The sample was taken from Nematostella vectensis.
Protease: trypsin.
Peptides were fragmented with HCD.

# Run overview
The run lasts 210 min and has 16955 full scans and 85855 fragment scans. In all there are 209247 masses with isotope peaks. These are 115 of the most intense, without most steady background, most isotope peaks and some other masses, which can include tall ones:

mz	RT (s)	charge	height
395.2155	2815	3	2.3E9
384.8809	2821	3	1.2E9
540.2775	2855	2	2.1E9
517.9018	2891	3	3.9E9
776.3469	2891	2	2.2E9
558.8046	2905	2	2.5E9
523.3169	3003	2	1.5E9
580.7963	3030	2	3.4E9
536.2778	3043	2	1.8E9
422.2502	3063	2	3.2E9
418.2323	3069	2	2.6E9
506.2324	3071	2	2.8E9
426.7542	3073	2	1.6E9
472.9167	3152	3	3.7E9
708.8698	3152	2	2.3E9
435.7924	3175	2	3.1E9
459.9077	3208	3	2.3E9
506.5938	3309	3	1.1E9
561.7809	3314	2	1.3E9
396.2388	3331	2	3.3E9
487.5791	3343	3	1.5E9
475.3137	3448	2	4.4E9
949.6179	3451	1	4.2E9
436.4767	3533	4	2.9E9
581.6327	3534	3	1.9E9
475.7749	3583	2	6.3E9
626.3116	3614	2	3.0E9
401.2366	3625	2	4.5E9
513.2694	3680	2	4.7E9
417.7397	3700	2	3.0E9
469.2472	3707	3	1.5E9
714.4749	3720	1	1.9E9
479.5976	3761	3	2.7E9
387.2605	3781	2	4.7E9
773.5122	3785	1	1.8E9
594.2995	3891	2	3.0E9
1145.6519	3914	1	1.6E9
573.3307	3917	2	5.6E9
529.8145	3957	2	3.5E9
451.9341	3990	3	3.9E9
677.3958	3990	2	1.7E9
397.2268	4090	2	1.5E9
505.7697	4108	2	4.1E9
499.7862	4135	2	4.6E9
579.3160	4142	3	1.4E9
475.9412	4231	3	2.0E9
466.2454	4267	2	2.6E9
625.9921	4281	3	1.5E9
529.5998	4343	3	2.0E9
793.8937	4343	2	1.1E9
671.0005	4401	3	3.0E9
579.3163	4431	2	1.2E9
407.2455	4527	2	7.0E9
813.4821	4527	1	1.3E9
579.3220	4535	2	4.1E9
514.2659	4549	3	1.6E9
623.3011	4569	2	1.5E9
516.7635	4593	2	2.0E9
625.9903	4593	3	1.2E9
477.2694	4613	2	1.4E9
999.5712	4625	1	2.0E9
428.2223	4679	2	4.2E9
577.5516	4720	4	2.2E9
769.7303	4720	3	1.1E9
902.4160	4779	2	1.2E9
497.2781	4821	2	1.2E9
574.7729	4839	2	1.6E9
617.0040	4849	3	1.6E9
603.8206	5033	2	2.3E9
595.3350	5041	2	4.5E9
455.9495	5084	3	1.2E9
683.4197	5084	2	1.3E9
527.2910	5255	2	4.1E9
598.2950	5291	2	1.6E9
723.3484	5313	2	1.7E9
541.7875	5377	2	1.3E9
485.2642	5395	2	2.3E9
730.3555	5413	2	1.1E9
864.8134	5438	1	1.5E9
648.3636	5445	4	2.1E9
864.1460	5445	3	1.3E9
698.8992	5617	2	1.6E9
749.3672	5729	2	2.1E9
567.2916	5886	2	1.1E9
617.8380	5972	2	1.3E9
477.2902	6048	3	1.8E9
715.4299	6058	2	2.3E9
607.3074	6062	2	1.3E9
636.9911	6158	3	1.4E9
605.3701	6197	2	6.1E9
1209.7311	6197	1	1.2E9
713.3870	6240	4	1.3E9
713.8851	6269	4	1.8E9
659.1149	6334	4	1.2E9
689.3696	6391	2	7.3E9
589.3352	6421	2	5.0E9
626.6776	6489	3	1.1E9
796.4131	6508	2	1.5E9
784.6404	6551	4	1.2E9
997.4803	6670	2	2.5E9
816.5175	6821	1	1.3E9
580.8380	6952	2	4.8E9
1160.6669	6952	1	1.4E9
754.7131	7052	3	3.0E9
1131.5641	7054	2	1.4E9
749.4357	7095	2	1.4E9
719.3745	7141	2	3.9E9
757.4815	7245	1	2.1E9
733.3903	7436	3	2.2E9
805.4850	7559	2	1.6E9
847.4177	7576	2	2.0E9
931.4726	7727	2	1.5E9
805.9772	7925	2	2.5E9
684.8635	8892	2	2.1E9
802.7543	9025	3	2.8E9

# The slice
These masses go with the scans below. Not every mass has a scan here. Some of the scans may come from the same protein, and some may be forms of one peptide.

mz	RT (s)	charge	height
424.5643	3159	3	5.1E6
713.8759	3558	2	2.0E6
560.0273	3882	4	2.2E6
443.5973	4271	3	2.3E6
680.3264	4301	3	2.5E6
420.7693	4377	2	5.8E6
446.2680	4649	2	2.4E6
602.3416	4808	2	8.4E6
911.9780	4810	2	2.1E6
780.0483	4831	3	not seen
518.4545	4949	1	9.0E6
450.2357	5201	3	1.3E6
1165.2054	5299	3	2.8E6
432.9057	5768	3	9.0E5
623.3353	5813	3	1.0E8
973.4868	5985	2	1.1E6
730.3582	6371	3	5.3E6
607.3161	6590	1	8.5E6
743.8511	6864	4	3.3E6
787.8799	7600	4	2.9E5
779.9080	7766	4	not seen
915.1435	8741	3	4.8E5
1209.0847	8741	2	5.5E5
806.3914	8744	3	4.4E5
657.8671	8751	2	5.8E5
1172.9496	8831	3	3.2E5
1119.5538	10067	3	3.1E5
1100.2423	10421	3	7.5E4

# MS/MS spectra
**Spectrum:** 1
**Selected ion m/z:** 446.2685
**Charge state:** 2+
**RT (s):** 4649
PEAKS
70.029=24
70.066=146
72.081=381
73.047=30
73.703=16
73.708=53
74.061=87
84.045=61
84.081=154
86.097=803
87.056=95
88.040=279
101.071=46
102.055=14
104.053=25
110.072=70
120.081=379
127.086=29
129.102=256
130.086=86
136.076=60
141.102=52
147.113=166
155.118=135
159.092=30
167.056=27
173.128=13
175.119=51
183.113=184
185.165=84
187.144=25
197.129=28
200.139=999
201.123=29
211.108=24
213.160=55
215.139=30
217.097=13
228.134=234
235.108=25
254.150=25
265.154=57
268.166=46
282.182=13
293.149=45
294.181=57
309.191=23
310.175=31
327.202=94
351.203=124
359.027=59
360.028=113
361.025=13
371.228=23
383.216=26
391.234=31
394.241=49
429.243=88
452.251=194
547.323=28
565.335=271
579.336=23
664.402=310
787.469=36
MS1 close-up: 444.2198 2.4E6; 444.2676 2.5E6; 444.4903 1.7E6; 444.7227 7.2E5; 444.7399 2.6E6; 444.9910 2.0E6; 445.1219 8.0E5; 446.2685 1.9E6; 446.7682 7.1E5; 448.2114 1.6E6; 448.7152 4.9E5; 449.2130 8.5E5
Ions assigned:
| m/z | ion |
|---|---|
| 147.113 | y1 |
| 294.181 | y2 |
| 351.203 | y3 |
| 452.251 | y4 |
| 565.335 | y5 |
| 664.402 | y6 |
| 228.134 | b2 |
| 327.202 | b3 |
| 129.102 | y1-H2O |
| 130.086 | y1-NH3 |
| 547.323 | y5-H2O |
| 211.108 | b2-NH3 |
| 309.191 | b3-H2O |
| 310.175 | b3-NH3 |
| 87.056 | a1 |
| 200.139 | a2 |
| 185.165 | internal-LV-CO |
| 187.144 | internal-LT-CO |
| 197.129 | internal-LT-H2O |
| 213.160 | internal-LV |
| 215.139 | internal-LT |
| 371.228 | internal-VLTG |
| 72.081 | immonium V |
| 74.061 | immonium T |
| 84.081 | immonium K-NH3 |
| 86.097 | immonium L/I |
| 120.081 | immonium F |
Possible identities: {"NLVLTGFK": 0.99}
Source protein: SUMO-activating enzyme subunit (NEMVEDRAFT_v1g161397, A7RPW5)

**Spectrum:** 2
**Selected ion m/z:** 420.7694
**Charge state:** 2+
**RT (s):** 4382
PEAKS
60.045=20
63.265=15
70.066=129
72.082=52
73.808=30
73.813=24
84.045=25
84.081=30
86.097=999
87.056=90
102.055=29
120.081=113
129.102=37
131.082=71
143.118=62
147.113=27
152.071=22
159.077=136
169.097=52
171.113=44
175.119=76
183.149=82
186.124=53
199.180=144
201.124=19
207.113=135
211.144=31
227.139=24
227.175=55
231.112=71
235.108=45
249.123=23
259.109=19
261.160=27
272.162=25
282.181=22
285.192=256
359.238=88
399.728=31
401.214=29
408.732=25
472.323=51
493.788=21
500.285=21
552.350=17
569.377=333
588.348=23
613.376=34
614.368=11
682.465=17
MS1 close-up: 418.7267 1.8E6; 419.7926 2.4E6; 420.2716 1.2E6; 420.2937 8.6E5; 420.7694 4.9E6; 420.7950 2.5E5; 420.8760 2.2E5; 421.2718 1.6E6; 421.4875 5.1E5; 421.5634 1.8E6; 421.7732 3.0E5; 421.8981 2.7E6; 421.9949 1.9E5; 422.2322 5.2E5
Ions assigned:
| m/z | ion |
|---|---|
| 175.119 | y1 |
| 359.238 | y3 |
| 472.323 | y4 |
| 569.377 | y5 |
| 285.192 | y5++ |
| 682.465 | y6 |
| 159.077 | b2 |
| 272.162 | b3 |
| 552.350 | y5-NH3 |
| 60.045 | a1 |
| 131.082 | a2 |
| 183.149 | internal-LP-CO |
| 211.144 | internal-LP |
| 282.181 | internal-ALP |
| 70.066 | immonium P |
| 86.097 | immonium L/I |
Possible identities: {"SALPIAIR": 0.99}
Source protein: Acyl-coenzyme A oxidase (NEMVEDRAFT_v1g237514, A7STV6)

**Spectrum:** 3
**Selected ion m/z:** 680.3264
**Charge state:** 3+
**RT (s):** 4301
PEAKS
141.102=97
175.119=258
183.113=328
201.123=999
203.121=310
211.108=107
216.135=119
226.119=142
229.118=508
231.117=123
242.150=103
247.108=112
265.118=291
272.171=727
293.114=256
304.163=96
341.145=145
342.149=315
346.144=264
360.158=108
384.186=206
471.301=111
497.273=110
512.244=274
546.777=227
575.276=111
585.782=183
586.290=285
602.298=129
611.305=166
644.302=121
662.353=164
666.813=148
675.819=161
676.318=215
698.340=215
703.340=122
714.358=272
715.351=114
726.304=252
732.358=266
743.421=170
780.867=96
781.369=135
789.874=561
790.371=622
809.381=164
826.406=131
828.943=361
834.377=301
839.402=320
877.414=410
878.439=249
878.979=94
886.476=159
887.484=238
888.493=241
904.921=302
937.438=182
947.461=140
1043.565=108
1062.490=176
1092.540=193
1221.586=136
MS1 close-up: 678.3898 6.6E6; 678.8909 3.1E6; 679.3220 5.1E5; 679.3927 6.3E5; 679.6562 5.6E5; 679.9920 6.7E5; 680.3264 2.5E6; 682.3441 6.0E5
Ions assigned:
| m/z | ion |
|---|---|
| 175.119 | y1 |
| 272.171 | y2 |
| 586.290 | y5 |
| 714.358 | y6 |
| 877.414 | y7 |
| 1092.540 | y9 |
| 546.777 | y9++ |
| 1221.586 | y10 |
| 611.305 | y10++ |
| 675.819 | y11++ |
| 732.358 | y12++ |
| 789.874 | y13++ |
| 839.402 | y14++ |
| 904.921 | y15++ |
| 229.118 | b2 |
| 360.158 | b3 |
| 384.186 | y3-NH3 |
| 602.298 | y10-H2O++ |
| 666.813 | y11-H2O++ |
| 780.867 | y13-H2O++ |
| 781.369 | y13-NH3++ |
| 211.108 | b2-H2O |
| 342.149 | b3-H2O |
| 201.123 | a2 |
| 203.121 | internal-VM-CO |
| 216.135 | internal-SK |
| 231.117 | internal-VM |
| 346.144 | internal-MVD |
| 676.318 | y11++ isotope |
| 790.371 | y13++ isotope |
Possible identities: {"EVMVDLEESKYQNAEPR as its M+2 isotope": 0.99}
Source protein: AMP deaminase (NEMVEDRAFT_v1g188407, A7SD62)

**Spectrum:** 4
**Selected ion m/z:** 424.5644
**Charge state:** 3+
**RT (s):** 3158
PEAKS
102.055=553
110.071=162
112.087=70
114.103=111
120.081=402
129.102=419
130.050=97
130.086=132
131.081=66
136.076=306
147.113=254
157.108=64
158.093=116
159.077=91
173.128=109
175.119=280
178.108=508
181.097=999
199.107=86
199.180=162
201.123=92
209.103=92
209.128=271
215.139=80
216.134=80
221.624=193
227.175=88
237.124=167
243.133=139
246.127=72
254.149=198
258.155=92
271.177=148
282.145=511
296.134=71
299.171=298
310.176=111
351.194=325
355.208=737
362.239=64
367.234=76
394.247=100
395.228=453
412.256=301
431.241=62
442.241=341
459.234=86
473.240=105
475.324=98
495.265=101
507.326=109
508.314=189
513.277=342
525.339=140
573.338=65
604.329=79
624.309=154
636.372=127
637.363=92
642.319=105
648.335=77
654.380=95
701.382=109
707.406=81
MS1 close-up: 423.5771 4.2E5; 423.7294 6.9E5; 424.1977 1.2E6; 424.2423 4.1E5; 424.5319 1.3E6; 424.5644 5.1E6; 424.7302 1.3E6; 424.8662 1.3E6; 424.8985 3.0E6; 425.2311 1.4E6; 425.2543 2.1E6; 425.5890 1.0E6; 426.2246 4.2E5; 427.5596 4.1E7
Ions assigned: no assignments
Possible identities: unidentified

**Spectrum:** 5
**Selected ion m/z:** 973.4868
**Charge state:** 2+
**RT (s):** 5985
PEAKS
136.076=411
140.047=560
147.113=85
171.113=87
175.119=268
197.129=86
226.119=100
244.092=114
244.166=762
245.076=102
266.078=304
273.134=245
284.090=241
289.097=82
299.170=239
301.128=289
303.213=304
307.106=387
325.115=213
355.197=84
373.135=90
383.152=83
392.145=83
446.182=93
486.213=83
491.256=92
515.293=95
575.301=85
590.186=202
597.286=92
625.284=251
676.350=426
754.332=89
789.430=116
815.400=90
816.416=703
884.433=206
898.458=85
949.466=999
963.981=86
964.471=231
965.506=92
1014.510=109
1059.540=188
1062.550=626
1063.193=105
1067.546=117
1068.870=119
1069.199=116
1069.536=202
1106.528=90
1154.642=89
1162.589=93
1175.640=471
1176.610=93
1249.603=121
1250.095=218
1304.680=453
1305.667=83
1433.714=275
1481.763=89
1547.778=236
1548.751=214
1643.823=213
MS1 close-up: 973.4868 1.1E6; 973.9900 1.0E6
Ions assigned:
| m/z | ion |
|---|---|
| 147.113 | y1 |
| 244.166 | y2 |
| 575.301 | y5 |
| 676.350 | y6 |
| 789.430 | y7 |
| 949.466 | y8 |
| 1062.550 | y9 |
| 1175.640 | y10 |
| 1304.680 | y11 |
| 1433.714 | y12 |
| 1547.778 | y13 |
| 884.433 | b8 |
| 355.197 | y3-H2O |
| 625.284 | b6-NH3 |
| 754.332 | b7-NH3 |
| 964.471 | precursor-H2O++ |
| 373.135 | internal-ENE |
Possible identities: {"VGIENEELIC[Carbamidomethyl]ITTTEPK": 0.90}
Source protein: ADF-H domain-containing protein (NEMVEDRAFT_v1g181605, A7RT59)

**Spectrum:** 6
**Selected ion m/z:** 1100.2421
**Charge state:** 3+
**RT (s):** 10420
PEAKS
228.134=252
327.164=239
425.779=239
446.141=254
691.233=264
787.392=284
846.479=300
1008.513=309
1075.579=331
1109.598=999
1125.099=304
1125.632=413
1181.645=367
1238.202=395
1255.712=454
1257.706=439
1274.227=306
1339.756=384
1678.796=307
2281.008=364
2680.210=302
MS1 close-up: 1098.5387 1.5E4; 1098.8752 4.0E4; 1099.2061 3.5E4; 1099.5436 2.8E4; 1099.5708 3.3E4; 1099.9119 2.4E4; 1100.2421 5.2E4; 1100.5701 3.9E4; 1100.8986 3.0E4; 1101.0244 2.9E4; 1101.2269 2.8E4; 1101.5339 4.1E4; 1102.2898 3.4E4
Ions assigned:
| m/z | ion |
|---|---|
| 1255.712 | y11 |
| 846.479 | y15++ |
| 1075.579 | y19++ |
| 1125.099 | y20++ |
| 1181.645 | y21++ |
| 1238.202 | y22++ |
| 327.164 | b4-H2O |
| 2680.210 | b25-NH3 |
Possible identities: {"GSSLC[Carbamidomethyl]DMAILVVDIMHGLEPQTIESINLLK as its M+2 isotope": 0.60}
Source protein: Tr-type G domain-containing protein (NEMVEDRAFT_v1g26323, A7SBA1), if the peptide is right

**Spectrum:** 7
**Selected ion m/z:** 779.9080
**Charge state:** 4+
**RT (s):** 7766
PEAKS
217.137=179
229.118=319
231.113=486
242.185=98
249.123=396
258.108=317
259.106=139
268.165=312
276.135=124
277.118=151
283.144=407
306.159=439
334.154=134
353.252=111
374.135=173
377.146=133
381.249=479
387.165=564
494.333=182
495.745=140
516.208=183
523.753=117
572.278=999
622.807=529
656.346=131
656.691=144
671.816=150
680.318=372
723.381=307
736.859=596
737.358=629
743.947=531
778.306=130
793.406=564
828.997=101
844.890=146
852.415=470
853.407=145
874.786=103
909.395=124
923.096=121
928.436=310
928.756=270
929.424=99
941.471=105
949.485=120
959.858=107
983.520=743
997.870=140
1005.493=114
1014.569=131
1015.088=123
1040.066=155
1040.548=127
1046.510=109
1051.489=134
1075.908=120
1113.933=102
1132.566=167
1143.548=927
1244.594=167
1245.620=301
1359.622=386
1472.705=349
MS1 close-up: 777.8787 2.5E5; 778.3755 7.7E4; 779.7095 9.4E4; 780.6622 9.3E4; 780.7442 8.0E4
Ions assigned:
| m/z | ion |
|---|---|
| 723.381 | y6 |
| 852.415 | y7 |
| 1046.510 | y9 |
| 523.753 | y9++ |
| 1143.548 | y10 |
| 572.278 | y10++ |
| 1244.594 | y11 |
| 622.807 | y11++ |
| 1359.622 | y12 |
| 680.318 | y12++ |
| 1472.705 | y13 |
| 736.859 | y13++ |
| 793.406 | y14++ |
| 983.520 | y18++ |
| 1040.066 | y19++ |
| 277.118 | b2 |
| 909.395 | b7 |
| 259.106 | b2-H2O |
| 387.165 | b3-H2O |
| 516.208 | b4-H2O |
| 778.306 | b6-H2O |
| 1132.566 | b9-H2O |
| 249.123 | a2 |
| 229.118 | internal-DI |
| 242.185 | internal-IK |
| 258.108 | internal-QE |
| 268.165 | internal-IPG |
| 276.135 | internal-FQ |
| 381.249 | internal-IPGL |
| 494.333 | internal-PGLLI |
| 737.358 | y13++ isotope |
Possible identities: {"EFQEFDIKIPGLLIIDTPGHESFSNLR as its M+1 isotope": 0.90}
Source protein: Tr-type G domain-containing protein (NEMVEDRAFT_v1g26323, A7SBA1)

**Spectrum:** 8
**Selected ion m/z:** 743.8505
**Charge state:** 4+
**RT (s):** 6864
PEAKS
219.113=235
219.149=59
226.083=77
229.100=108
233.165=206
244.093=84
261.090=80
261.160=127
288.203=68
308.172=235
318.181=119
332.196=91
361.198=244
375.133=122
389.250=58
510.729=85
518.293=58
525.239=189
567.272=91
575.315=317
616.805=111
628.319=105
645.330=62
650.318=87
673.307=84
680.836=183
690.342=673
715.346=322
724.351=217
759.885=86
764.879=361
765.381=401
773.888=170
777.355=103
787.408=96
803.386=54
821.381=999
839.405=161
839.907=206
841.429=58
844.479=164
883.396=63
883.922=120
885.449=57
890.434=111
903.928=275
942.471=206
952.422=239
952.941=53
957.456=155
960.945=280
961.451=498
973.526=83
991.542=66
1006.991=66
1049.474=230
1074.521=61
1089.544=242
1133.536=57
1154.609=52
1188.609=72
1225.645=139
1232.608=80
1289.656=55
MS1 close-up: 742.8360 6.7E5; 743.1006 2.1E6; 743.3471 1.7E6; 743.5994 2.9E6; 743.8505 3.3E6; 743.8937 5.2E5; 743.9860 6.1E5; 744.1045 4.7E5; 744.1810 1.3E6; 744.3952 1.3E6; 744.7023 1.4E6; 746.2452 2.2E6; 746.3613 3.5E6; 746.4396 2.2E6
Ions assigned: no assignments
Possible identities: none found

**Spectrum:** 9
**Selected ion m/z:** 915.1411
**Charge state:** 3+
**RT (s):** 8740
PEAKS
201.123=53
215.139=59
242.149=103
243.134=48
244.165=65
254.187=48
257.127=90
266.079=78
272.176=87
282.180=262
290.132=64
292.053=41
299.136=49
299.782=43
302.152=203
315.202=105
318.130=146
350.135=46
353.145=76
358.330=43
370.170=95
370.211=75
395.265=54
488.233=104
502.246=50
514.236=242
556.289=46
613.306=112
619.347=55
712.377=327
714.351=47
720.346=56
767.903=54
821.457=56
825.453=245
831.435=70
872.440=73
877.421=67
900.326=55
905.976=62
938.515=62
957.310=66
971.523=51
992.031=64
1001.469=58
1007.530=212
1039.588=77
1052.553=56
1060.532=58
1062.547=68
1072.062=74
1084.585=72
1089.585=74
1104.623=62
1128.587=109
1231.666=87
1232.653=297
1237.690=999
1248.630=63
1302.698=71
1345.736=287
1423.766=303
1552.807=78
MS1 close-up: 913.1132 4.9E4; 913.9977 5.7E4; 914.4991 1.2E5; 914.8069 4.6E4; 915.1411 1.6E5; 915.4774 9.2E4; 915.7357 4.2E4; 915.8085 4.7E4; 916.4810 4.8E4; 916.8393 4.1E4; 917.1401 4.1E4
Ions assigned:
| m/z | ion |
|---|---|
| 514.236 | y4 |
| 613.306 | y5 |
| 712.377 | y6 |
| 825.453 | y7 |
| 1039.588 | y9 |
| 1237.690 | y11 |
| 619.347 | y11++ |
| 1423.766 | y12 |
| 1552.807 | y13 |
| 1007.530 | y17++ |
| 1128.587 | y19++ |
| 302.152 | b3 |
| 488.233 | b4 |
| 767.903 | y13-H2O++ |
| 215.139 | internal-TI |
| 242.149 | internal-LQ |
| 243.134 | internal-LE |
| 290.132 | internal-MW-CO |
| 318.130 | internal-MW |
| 350.135 | internal-EGY |
Possible identities: {"AVMWLEGYLQQ[Deamidated]WPTTILVVSHDR": 0.70, "AVMWLEGYLQ[Deamidated]QWPTTILVVSHDR": 0.10, "AVMWLEGYLQQWPTTILVVSHDR as its M+1 isotope": 0.05}
Source protein: ATP-binding cassette sub-family F member 3 (NEMVEDRAFT_v1g190285, A7SJ11)

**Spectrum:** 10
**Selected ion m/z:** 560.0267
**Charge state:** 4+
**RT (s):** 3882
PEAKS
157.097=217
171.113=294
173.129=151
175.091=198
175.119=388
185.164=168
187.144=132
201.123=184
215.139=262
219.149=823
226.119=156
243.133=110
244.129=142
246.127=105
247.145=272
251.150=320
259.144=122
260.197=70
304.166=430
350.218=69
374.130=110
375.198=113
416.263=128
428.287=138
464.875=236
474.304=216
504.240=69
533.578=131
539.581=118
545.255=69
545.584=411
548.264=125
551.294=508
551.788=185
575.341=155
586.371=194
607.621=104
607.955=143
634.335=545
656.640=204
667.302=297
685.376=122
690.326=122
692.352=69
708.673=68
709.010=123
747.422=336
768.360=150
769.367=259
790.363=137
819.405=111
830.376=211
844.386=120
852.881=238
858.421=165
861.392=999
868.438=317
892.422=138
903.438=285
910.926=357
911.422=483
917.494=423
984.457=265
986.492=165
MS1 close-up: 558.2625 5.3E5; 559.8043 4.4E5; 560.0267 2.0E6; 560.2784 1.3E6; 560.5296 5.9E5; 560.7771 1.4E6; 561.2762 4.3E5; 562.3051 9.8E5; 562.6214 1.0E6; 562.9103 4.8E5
Ions assigned:
| m/z | ion |
|---|---|
| 375.198 | y3 |
| 504.240 | y4 |
| 667.302 | y5 |
| 830.376 | y6 |
| 768.360 | y12++ |
| 861.392 | y14++ |
| 910.926 | y15++ |
| 607.621 | y15+++ |
| 984.457 | y16++ |
| 656.640 | y16+++ |
| 708.673 | y18+++ |
| 171.113 | b2 |
| 244.129 | y2-NH3 |
| 852.881 | y14-NH3++ |
| 858.421 | b15-H2O++ |
| 304.166 | internal-GVF |
| 607.955 | y15+++ isotope |
| 709.010 | y18+++ isotope |
| 911.422 | y15++ isotope |
Possible identities: {"IGVFVGEDKYGNKYYENNK": 0.99}
Source protein: NADH dehydrogenase [ubiquinone] 1 alpha subcomplex subunit 12 (NEMVEDRAFT_v1g181597, A7RT53)

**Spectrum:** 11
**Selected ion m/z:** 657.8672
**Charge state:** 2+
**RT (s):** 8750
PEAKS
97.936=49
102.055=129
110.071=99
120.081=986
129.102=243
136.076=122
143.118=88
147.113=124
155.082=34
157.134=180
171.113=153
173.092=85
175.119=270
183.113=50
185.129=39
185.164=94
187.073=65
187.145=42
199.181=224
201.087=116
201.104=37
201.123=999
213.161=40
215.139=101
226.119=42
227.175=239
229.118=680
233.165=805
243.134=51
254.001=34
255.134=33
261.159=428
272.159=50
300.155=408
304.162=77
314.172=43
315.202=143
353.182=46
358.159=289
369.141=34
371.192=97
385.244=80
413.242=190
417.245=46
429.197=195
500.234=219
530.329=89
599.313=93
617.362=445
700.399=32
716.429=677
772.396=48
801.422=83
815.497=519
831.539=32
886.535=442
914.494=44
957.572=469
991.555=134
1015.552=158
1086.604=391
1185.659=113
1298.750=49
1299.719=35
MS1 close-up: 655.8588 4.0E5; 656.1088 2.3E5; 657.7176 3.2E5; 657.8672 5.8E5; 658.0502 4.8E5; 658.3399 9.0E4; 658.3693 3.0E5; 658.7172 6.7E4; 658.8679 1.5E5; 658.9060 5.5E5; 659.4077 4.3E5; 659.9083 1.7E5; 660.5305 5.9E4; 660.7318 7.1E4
Ions assigned:
| m/z | ion |
|---|---|
| 175.119 | y1 |
| 304.162 | y2 |
| 417.245 | y3 |
| 530.329 | y4 |
| 617.362 | y5 |
| 716.429 | y6 |
| 815.497 | y7 |
| 886.535 | y8 |
| 957.572 | y9 |
| 1086.604 | y10 |
| 229.118 | b2 |
| 358.159 | b3 |
| 429.197 | b4 |
| 500.234 | b5 |
| 201.123 | a2 |
| 143.118 | internal-AV-CO |
| 171.113 | internal-AV |
| 173.092 | internal-EA-CO |
| 199.181 | internal-LL-CO |
| 201.087 | internal-EA |
| 215.139 | internal-LE-CO |
| 227.175 | internal-LL |
| 243.134 | internal-LE |
| 314.172 | internal-LEA |
| 371.192 | internal-EAAV |
| 102.055 | immonium E |
Possible identities: {"DLEAAVVSLLER": 0.99}
Source protein: Intraflagellar transport protein 74 homolog (NEMVEDRAFT_v1g235861, A7SRQ9)

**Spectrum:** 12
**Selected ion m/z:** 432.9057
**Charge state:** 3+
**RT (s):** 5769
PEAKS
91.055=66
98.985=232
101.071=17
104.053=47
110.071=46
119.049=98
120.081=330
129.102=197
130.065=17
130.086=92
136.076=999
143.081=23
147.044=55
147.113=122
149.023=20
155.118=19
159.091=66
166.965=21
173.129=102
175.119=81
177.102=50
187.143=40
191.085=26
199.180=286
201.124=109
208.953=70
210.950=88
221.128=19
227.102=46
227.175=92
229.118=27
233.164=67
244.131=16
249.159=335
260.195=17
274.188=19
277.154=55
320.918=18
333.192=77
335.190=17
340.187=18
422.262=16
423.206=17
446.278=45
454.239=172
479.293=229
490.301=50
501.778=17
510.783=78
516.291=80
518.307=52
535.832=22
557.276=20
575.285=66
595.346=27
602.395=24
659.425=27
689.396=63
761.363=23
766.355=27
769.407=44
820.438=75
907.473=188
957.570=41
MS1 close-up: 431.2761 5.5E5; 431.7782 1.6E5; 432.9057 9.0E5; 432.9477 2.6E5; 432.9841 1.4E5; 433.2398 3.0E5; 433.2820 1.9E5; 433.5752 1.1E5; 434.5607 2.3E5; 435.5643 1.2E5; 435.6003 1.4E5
Ions assigned:
| m/z | ion |
|---|---|
| 147.113 | y1 |
| 333.192 | y2 |
| 446.278 | y3 |
| 689.396 | y5 |
| 820.438 | y6 |
| 907.473 | y7 |
| 454.239 | y7++ |
| 510.783 | y8++ |
| 277.154 | b2 |
| 129.102 | y1-H2O |
| 130.086 | y1-NH3 |
| 501.778 | y8-H2O++ |
| 249.159 | a2 |
| 173.129 | internal-LS-CO |
| 199.180 | internal-LL-CO |
| 201.124 | internal-LS |
| 227.175 | internal-LL |
| 244.131 | internal-DK |
| 104.053 | immonium M |
| 136.076 | immonium Y |
| 159.091 | immonium W |
Possible identities: {"YLLSMDKLWK": 0.99}
Source protein: SUMO-activating enzyme subunit (NEMVEDRAFT_v1g161397, A7RPW5)

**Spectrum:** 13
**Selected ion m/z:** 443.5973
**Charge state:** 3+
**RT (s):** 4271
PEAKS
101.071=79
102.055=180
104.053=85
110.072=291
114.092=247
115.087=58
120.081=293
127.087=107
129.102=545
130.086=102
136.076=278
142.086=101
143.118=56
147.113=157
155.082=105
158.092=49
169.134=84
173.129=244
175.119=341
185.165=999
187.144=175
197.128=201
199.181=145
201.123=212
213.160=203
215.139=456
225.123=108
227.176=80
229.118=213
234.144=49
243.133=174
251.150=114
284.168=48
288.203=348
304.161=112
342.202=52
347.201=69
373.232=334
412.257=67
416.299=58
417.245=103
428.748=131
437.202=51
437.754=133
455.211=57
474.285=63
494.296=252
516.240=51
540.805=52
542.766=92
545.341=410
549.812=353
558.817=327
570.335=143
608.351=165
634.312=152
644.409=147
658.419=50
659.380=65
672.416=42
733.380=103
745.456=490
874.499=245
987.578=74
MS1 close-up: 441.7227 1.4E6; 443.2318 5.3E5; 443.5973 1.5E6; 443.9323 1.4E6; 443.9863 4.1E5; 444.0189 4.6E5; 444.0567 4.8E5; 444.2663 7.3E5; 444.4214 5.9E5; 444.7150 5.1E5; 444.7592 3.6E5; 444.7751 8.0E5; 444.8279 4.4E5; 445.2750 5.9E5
Ions assigned:
| m/z | ion |
|---|---|
| 175.119 | y1 |
| 288.203 | y2 |
| 417.245 | y3 |
| 545.341 | y4 |
| 644.409 | y5 |
| 745.456 | y6 |
| 373.232 | y6++ |
| 874.499 | y7 |
| 437.754 | y7++ |
| 987.578 | y8 |
| 494.296 | y8++ |
| 558.817 | y9++ |
| 608.351 | y10++ |
| 213.160 | b2 |
| 342.202 | b3 |
| 158.092 | y1-NH3 |
| 428.748 | y7-H2O++ |
| 549.812 | y9-H2O++ |
| 185.165 | a2 |
| 173.129 | internal-TV-CO |
| 201.123 | internal-TV |
| 215.139 | internal-EL-CO |
| 225.123 | internal-EL-H2O |
| 229.118 | internal-VE |
| 243.133 | internal-EL |
| 102.055 | immonium E |
Possible identities: {"LVELETVKELR": 0.99}
Source protein: NADH dehydrogenase [ubiquinone] 1 beta subcomplex subunit 10 (NEMVEDRAFT_v1g210238, A7SCQ9)

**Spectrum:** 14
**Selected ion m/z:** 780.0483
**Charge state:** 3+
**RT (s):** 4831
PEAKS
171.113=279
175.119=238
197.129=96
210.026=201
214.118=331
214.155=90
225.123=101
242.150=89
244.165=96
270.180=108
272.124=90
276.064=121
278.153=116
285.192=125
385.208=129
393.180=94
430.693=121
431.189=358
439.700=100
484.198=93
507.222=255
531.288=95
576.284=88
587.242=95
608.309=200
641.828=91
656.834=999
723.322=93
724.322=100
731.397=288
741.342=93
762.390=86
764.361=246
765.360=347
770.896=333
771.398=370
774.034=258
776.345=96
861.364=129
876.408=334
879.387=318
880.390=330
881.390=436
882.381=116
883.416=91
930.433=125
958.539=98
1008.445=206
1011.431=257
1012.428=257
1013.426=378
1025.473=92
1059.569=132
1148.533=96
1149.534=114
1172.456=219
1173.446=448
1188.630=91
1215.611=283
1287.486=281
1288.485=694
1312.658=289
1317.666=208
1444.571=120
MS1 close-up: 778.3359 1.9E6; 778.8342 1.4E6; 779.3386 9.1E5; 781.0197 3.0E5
Ions assigned:
| m/z | ion |
|---|---|
| 1215.611 | y11 |
| 608.309 | y11++ |
| 1312.658 | y12 |
| 656.834 | y12++ |
| 484.198 | b4 |
| 741.342 | b7 |
| 439.700 | b8++ |
| 1025.473 | b9 |
| 723.322 | b7-H2O |
| 861.364 | b8-NH3 |
| 430.693 | b8-H2O++ |
| 431.189 | b8-NH3++ |
| 1008.445 | b9-NH3 |
| 774.034 | precursor-NH3+++ |
| 242.150 | internal-AVA |
| 724.322 | b7-H2O isotope |
Possible identities: {"QSHMTGVHFPPTEEAVAELEK as its M+1 isotope": 0.75}
Source protein: ADF-H domain-containing protein (NEMVEDRAFT_v1g181605, A7RT59), if the peptide is right

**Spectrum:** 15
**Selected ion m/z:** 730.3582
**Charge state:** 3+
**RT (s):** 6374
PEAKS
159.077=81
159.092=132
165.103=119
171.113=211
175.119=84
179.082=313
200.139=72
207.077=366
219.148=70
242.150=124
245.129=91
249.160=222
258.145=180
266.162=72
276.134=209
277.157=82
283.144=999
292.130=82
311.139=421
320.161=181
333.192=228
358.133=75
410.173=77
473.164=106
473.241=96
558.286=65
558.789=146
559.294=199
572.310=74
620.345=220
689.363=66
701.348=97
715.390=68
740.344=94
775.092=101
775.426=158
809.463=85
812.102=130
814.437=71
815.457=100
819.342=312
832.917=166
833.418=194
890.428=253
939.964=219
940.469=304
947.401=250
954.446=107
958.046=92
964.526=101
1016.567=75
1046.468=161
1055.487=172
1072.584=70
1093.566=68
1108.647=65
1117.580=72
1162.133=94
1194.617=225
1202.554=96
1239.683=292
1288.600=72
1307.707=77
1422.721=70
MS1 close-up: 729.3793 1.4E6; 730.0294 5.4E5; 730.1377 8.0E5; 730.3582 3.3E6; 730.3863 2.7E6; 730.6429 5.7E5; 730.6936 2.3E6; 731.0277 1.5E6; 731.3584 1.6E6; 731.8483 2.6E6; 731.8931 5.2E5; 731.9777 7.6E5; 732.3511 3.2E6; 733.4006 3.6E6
Ions assigned:
| m/z | ion |
|---|---|
| 333.192 | y2 |
| 689.363 | y5 |
| 964.526 | y7 |
| 1093.566 | y8 |
| 1194.617 | y9 |
| 1307.707 | y10 |
| 1422.721 | y11 |
| 832.917 | y14++ |
| 890.428 | y15++ |
| 939.964 | y16++ |
| 311.139 | b2 |
| 283.144 | a2 |
| 358.133 | internal-DGGQ |
| 159.092 | immonium W |
| 833.418 | y14++ isotope |
| 940.469 | y16++ isotope |
Possible identities: {"YFVDGGQDITEFKENIWK": 0.99}
Source protein: Acyl-coenzyme A oxidase (NEMVEDRAFT_v1g237514, A7STV6)

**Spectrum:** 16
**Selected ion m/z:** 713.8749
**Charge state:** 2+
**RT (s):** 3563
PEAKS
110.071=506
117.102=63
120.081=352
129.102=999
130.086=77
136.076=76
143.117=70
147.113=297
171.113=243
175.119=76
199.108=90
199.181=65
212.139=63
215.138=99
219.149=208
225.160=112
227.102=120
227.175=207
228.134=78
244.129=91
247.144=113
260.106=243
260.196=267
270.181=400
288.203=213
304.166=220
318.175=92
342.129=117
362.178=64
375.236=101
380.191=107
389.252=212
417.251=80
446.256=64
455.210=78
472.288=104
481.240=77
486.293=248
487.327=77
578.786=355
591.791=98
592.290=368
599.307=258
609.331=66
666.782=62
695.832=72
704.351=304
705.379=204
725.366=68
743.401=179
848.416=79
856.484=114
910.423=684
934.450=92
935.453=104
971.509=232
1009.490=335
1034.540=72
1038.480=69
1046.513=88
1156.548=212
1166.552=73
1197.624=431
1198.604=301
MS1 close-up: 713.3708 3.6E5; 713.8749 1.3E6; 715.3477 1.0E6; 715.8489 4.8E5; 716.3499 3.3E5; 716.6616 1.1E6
Ions assigned:
| m/z | ion |
|---|---|
| 147.113 | y1 |
| 318.175 | y3 |
| 481.240 | y4 |
| 609.331 | y5 |
| 910.423 | y8 |
| 1009.490 | y9 |
| 1156.548 | y10 |
| 578.786 | y10++ |
| 171.113 | b2 |
| 270.181 | b3 |
| 417.251 | b4 |
| 129.102 | y1-H2O |
| 130.086 | y1-NH3 |
| 244.129 | y2-NH3 |
| 143.117 | a2 |
| 389.252 | a4 |
| 304.166 | internal-GVF |
| 120.081 | immonium F |
| 136.076 | immonium Y |
Possible identities: {"IGVFVGEDKYGNK as its M+1 isotope": 0.99}
Source protein: NADH dehydrogenase [ubiquinone] 1 alpha subcomplex subunit 12 (NEMVEDRAFT_v1g181597, A7RT53)

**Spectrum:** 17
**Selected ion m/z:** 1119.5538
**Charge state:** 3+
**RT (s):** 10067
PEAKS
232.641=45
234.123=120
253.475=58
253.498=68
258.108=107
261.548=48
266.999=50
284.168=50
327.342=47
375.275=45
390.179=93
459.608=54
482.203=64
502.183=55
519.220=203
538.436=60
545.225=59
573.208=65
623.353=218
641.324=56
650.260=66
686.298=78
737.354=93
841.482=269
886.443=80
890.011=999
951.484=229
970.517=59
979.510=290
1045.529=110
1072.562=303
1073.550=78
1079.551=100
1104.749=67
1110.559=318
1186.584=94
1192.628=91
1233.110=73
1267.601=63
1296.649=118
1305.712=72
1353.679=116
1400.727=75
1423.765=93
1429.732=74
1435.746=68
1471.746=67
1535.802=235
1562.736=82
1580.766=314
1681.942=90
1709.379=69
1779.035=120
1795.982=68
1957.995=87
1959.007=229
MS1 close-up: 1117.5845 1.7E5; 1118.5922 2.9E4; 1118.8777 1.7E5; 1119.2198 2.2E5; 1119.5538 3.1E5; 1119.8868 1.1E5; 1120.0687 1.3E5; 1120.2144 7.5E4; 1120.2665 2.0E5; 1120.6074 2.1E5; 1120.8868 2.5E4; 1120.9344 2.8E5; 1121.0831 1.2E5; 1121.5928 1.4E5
Ions assigned:
| m/z | ion |
|---|---|
| 284.168 | y2 |
| 623.353 | y5 |
| 1072.562 | y9 |
| 1186.584 | y10 |
| 1400.727 | y12 |
| 1471.746 | y13 |
| 1957.995 | y17 |
| 979.510 | y17++ |
| 1296.649 | y22++ |
| 390.179 | b3 |
| 519.220 | b4 |
| 650.260 | b5 |
| 970.517 | y17-H2O++ |
| 502.183 | b4-NH3 |
| 234.123 | a2 |
| 1959.007 | y17 isotope |
Possible identities: {"NFQEMLENLFMPLFEATINPQSHPELHK as its M+2 isotope": 0.85}
Source protein: AMP deaminase (NEMVEDRAFT_v1g188407, A7SD62)

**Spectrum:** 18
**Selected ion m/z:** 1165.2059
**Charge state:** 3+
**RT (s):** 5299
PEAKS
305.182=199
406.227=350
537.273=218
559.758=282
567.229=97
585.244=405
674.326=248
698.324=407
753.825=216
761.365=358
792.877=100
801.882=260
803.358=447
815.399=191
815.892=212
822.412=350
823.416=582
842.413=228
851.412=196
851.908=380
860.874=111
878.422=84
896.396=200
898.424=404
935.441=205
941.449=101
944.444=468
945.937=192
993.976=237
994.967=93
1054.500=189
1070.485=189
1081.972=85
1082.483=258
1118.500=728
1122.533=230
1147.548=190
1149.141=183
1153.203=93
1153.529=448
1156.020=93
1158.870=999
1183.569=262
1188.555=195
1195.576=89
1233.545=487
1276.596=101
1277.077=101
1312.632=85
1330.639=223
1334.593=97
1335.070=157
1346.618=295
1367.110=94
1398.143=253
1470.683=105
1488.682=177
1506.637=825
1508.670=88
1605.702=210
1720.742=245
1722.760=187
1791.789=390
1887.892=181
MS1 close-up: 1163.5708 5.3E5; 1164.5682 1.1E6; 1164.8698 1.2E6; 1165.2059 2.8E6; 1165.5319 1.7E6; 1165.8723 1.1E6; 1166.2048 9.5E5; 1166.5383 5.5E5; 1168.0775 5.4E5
Ions assigned:
| m/z | ion |
|---|---|
| 305.182 | y3 |
| 406.227 | y4 |
| 537.273 | y5 |
| 674.326 | y6 |
| 761.365 | y7 |
| 898.424 | y8 |
| 1118.500 | y10 |
| 559.758 | y10++ |
| 1233.545 | y11 |
| 1346.618 | y12 |
| 1506.637 | y13 |
| 753.825 | y13++ |
| 1605.702 | y14 |
| 803.358 | y14++ |
| 1720.742 | y15 |
| 860.874 | y15++ |
| 1791.789 | y16 |
| 896.396 | y16++ |
| 945.937 | y17++ |
| 1081.972 | y20++ |
| 1276.596 | y23++ |
| 1398.143 | y25++ |
| 585.244 | b6 |
| 698.324 | b7 |
| 941.449 | b9 |
| 1070.485 | b10 |
| 1183.569 | b11 |
| 1330.639 | b12 |
| 801.882 | b15++ |
| 851.412 | b16++ |
| 1887.892 | b18 |
| 944.444 | b18++ |
| 993.976 | b19++ |
| 567.229 | b6-H2O |
| 1312.632 | b12-H2O |
| 1470.683 | b14-H2O |
| 792.877 | b15-H2O++ |
| 842.413 | b16-H2O++ |
| 878.422 | b17-NH3++ |
| 935.441 | b18-H2O++ |
| 1158.870 | precursor-H2O+++ |
| 851.908 | b16++ isotope |
| 1082.483 | y20++ isotope |
Possible identities: {"EFGGGHIKDELFGTNVADVC[Carbamidomethyl]LDGYHSHMTSAK as its M+1 isotope": 0.90}
Source protein: ADF-H domain-containing protein (NEMVEDRAFT_v1g181605, A7RT59)

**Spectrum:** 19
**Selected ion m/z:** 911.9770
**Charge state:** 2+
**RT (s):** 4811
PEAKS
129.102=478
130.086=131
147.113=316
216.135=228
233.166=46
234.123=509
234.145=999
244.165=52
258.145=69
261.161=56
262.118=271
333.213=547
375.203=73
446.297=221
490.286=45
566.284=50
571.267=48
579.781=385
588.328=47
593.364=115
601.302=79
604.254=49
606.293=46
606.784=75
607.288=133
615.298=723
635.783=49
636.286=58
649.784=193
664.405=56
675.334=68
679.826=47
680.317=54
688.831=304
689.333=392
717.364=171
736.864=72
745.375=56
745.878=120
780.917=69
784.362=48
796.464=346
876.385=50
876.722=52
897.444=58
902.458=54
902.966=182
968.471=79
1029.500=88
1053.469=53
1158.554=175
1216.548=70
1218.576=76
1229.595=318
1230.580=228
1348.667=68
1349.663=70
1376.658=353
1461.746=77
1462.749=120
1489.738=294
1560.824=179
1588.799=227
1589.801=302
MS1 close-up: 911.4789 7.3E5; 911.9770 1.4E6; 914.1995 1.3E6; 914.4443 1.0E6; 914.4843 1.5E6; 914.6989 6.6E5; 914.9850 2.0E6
Ions assigned: no assignments
Possible identities: no confident match

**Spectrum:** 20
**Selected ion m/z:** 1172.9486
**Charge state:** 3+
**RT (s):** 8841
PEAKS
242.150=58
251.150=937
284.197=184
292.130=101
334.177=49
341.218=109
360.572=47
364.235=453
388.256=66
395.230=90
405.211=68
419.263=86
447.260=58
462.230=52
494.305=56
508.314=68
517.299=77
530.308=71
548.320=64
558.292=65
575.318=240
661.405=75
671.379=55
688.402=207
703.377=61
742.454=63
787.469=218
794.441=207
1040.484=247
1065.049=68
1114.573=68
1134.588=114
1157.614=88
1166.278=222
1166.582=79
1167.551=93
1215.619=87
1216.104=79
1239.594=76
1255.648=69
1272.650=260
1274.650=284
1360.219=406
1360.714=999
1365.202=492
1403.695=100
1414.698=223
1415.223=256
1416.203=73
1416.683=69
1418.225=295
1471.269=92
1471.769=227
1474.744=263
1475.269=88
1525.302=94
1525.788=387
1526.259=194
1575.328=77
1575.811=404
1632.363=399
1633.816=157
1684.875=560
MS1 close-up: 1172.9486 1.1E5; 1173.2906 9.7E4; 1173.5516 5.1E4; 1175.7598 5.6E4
Ions assigned: no assignments
Possible identities: no confident match

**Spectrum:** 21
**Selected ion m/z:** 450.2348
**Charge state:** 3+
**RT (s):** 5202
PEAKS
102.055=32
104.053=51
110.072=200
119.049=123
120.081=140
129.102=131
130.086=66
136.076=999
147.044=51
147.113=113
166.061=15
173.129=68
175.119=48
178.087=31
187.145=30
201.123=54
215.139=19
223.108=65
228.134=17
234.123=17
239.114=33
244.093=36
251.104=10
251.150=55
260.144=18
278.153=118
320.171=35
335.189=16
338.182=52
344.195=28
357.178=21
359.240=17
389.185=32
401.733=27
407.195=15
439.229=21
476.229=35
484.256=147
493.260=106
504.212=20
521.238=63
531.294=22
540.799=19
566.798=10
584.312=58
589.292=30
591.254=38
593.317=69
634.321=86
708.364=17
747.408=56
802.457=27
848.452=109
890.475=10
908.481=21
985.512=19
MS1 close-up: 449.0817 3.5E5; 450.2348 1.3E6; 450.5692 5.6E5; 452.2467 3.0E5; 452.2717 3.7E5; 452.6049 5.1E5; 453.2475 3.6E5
Ions assigned:
| m/z | ion |
|---|---|
| 147.113 | y1 |
| 278.153 | y2 |
| 407.195 | y3 |
| 521.238 | y4 |
| 634.321 | y5 |
| 747.408 | y6 |
| 848.452 | y7 |
| 985.512 | y8 |
| 493.260 | y8++ |
| 593.317 | y10++ |
| 251.104 | b2 |
| 129.102 | y1-H2O |
| 130.086 | y1-NH3 |
| 260.144 | y2-H2O |
| 389.185 | y3-H2O |
| 504.212 | y4-NH3 |
| 484.256 | y8-H2O++ |
| 540.799 | y9-H2O++ |
| 584.312 | y10-H2O++ |
| 223.108 | a2 |
| 173.129 | internal-SL-CO |
| 187.145 | internal-TL-CO |
| 201.123 | internal-SL |
| 215.139 | internal-TL |
| 228.134 | internal-LN |
| 239.114 | internal-HT |
| 244.093 | internal-NE |
| 251.150 | internal-LH |
| 320.171 | internal-SLH-H2O |
| 338.182 | internal-SLH |
| 357.178 | internal-LNE |
| 439.229 | internal-SLHT |
| 102.055 | immonium E |
| 104.053 | immonium M |
| 110.072 | immonium H |
| 136.076 | immonium Y |
Possible identities: {"YSLHTLLNEMK": 0.99}
Source protein: AMP deaminase (NEMVEDRAFT_v1g188407, A7SD62)

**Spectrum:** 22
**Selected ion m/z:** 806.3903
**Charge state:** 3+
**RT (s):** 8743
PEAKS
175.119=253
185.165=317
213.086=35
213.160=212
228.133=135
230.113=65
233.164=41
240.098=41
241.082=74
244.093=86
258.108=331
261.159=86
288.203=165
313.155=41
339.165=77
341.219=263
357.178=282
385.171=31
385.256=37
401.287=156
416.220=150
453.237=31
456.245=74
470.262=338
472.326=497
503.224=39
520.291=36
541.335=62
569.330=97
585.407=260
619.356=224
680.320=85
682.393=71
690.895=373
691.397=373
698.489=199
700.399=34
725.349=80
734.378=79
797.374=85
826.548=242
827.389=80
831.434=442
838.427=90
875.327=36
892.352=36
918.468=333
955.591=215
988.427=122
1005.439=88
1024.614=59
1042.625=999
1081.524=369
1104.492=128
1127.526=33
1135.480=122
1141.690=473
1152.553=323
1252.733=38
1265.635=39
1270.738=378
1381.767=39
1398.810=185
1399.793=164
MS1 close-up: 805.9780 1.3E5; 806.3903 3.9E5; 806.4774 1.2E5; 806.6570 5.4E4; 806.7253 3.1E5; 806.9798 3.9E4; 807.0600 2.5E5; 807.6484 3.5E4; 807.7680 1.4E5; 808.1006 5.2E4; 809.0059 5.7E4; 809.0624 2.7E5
Ions assigned:
| m/z | ion |
|---|---|
| 175.119 | y1 |
| 288.203 | y2 |
| 385.256 | y3 |
| 619.356 | y5 |
| 734.378 | y6 |
| 831.434 | y7 |
| 416.220 | y7++ |
| 918.468 | y8 |
| 1081.524 | y9 |
| 1152.553 | y10 |
| 1265.635 | y11 |
| 892.352 | b7 |
| 1005.439 | b8 |
| 228.133 | y4-NH3++ |
| 875.327 | b7-NH3 |
| 988.427 | b8-NH3 |
| 1135.480 | b9-NH3 |
Possible identities: {"NNQGYEWLFIAYSPDFSPIR": 0.99}
Source protein: ADF-H domain-containing protein (NEMVEDRAFT_v1g181605, A7RT59)
Probably co-isolated: IVQEVSEQLIALLR, charge 2, m/z 805.98; its peaks: b2 213.160, b3 341.219, y3 401.287, b4 470.262, y4 472.326, b5 569.330, y5 585.407, y6 698.489, y7 826.548, y8 955.591, y9 1042.625, y10 1141.690, y11 1270.738

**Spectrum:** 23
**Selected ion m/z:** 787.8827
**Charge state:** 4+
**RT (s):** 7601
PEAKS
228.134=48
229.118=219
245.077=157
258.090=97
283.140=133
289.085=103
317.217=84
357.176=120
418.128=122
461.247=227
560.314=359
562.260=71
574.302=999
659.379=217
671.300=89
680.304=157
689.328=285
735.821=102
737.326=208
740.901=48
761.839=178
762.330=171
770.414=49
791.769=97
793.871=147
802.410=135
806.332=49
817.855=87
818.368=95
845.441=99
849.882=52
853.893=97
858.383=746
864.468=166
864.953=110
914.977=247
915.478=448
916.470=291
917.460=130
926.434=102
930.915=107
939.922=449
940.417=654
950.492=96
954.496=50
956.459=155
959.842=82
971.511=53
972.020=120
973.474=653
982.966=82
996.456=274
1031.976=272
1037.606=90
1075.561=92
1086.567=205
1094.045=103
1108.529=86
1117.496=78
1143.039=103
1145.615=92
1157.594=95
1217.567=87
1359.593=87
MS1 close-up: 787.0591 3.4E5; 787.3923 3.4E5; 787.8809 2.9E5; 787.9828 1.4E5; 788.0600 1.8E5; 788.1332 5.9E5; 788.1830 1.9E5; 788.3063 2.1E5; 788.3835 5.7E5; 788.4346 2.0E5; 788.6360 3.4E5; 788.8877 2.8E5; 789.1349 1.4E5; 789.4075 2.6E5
Ions assigned:
| m/z | ion |
|---|---|
| 317.217 | y3 |
| 574.302 | y5 |
| 689.328 | y6 |
| 802.410 | y7 |
| 973.474 | y9 |
| 1086.567 | y10 |
| 1157.594 | y11 |
| 229.118 | b2 |
| 357.176 | b3 |
| 737.326 | b13++ |
| 793.871 | b14++ |
| 858.383 | b15++ |
| 939.922 | b16++ |
| 996.456 | b17++ |
| 1031.976 | b18++ |
| 956.459 | y9-NH3 |
| 671.300 | b12-NH3++ |
| 849.882 | b15-NH3++ |
| 930.915 | b16-H2O++ |
| 1108.529 | b20-NH3++ |
| 228.134 | internal-NL |
| 258.090 | internal-PC[Carbamidomethyl] |
| 940.417 | b16++ isotope |
Possible identities: {"DLQPFDGHHDPVDIEYLAIGNLDPC[Carbamidomethyl]IGK": 0.99}
Source protein: a variant or close relative of Kazal-like domain-containing protein (NEMVEDRAFT_v1g213018, A7SJ03)

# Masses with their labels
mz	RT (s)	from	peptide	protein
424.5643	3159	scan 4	unassigned	-
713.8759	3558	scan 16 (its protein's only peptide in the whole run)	IGVFVGEDKYGNK as its M+1 isotope	NADH dehydrogenase [ubiquinone] 1 alpha subcomplex subunit 12 (A7RT53) (rests on one peptide)
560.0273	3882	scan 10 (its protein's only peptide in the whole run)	IGVFVGEDKYGNKYYENNK	NADH dehydrogenase [ubiquinone] 1 alpha subcomplex subunit 12 (A7RT53) (rests on one peptide)
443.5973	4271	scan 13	LVELETVKELR	NADH dehydrogenase [ubiquinone] 1 beta subcomplex subunit 10 (A7SCQ9)
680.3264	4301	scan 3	EVMVDLEESKYQNAEPR as its M+2 isotope	AMP deaminase (A7SD62)
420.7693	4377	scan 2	SALPIAIR	Acyl-coenzyme A oxidase (A7STV6)
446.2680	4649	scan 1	NLVLTGFK	SUMO-activating enzyme subunit (A7RPW5)
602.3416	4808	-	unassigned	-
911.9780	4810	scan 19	unassigned	-
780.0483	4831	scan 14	QSHMTGVHFPPTEEAVAELEK as its M+1 isotope (uncertain)	ADF-H domain-containing protein (A7RT59), if the peptide is right
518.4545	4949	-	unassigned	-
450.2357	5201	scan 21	YSLHTLLNEMK	AMP deaminase (A7SD62)
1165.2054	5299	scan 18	EFGGGHIKDELFGTNVADVC[Carbamidomethyl]LDGYHSHMTSAK as its M+1 isotope	ADF-H domain-containing protein (A7RT59)
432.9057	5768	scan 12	YLLSMDKLWK	SUMO-activating enzyme subunit (A7RPW5)
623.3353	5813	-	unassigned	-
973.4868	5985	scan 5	VGIENEELIC[Carbamidomethyl]ITTTEPK	ADF-H domain-containing protein (A7RT59)
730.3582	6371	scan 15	YFVDGGQDITEFKENIWK	Acyl-coenzyme A oxidase (A7STV6)
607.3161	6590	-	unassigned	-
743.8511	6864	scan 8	unassigned	-
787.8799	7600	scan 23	DLQPFDGHHDPVDIEYLAIGNLDPC[Carbamidomethyl]IGK	a variant or close relative of Kazal-like domain-containing protein (A7SJ03)
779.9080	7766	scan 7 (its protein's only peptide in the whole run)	EFQEFDIKIPGLLIIDTPGHESFSNLR as its M+1 isotope	Tr-type G domain-containing protein (A7SBA1) (rests on one peptide)
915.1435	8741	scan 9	AVMWLEGYLQQ[Deamidated]WPTTILVVSHDR (modification uncertain)	ATP-binding cassette sub-family F member 3 (A7SJ11)
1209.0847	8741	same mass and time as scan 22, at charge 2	NNQGYEWLFIAYSPDFSPIR	ADF-H domain-containing protein (A7RT59)
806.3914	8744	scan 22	NNQGYEWLFIAYSPDFSPIR	ADF-H domain-containing protein (A7RT59)
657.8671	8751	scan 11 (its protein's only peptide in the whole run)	DLEAAVVSLLER	Intraflagellar transport protein 74 homolog (A7SRQ9) (rests on one peptide)
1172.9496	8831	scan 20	unassigned	-
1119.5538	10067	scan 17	NFQEMLENLFMPLFEATINPQSHPELHK as its M+2 isotope	AMP deaminase (A7SD62)
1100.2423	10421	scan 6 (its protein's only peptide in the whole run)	GSSLC[Carbamidomethyl]DMAILVVDIMHGLEPQTIESINLLK as its M+2 isotope (uncertain)	Tr-type G domain-containing protein (A7SBA1), if the peptide is right (rests on one peptide)

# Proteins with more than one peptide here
- Scans 1 and 12: 2 peptides of SUMO-activating enzyme subunit (NEMVEDRAFT_v1g161397, A7RPW5). These scans cover residues 41-48 and 272-281 of its 624 residues.
- Scans 2 and 15: 2 peptides of Acyl-coenzyme A oxidase (NEMVEDRAFT_v1g237514, A7STV6). These scans cover residues 35-52 and 321-328 of its 695 residues.
- Scans 3, 17 and 21: 3 peptides of AMP deaminase (NEMVEDRAFT_v1g188407, A7SD62). These scans cover residues 128-138, 266-282 and 331-358 of its 589 residues.
- Scans 5, 18 and 22: 3 peptides of ADF-H domain-containing protein (NEMVEDRAFT_v1g181605, A7RT59). These scans cover residues 30-46, 77-96 and 111-142 of its 348 residues. Scan 14 may belong here too.
- Scans 10 and 16: 2 peptides of NADH dehydrogenase [ubiquinone] 1 alpha subcomplex subunit 12 (NEMVEDRAFT_v1g181597, A7RT53). These scans cover residues 32-50 of its 134 residues.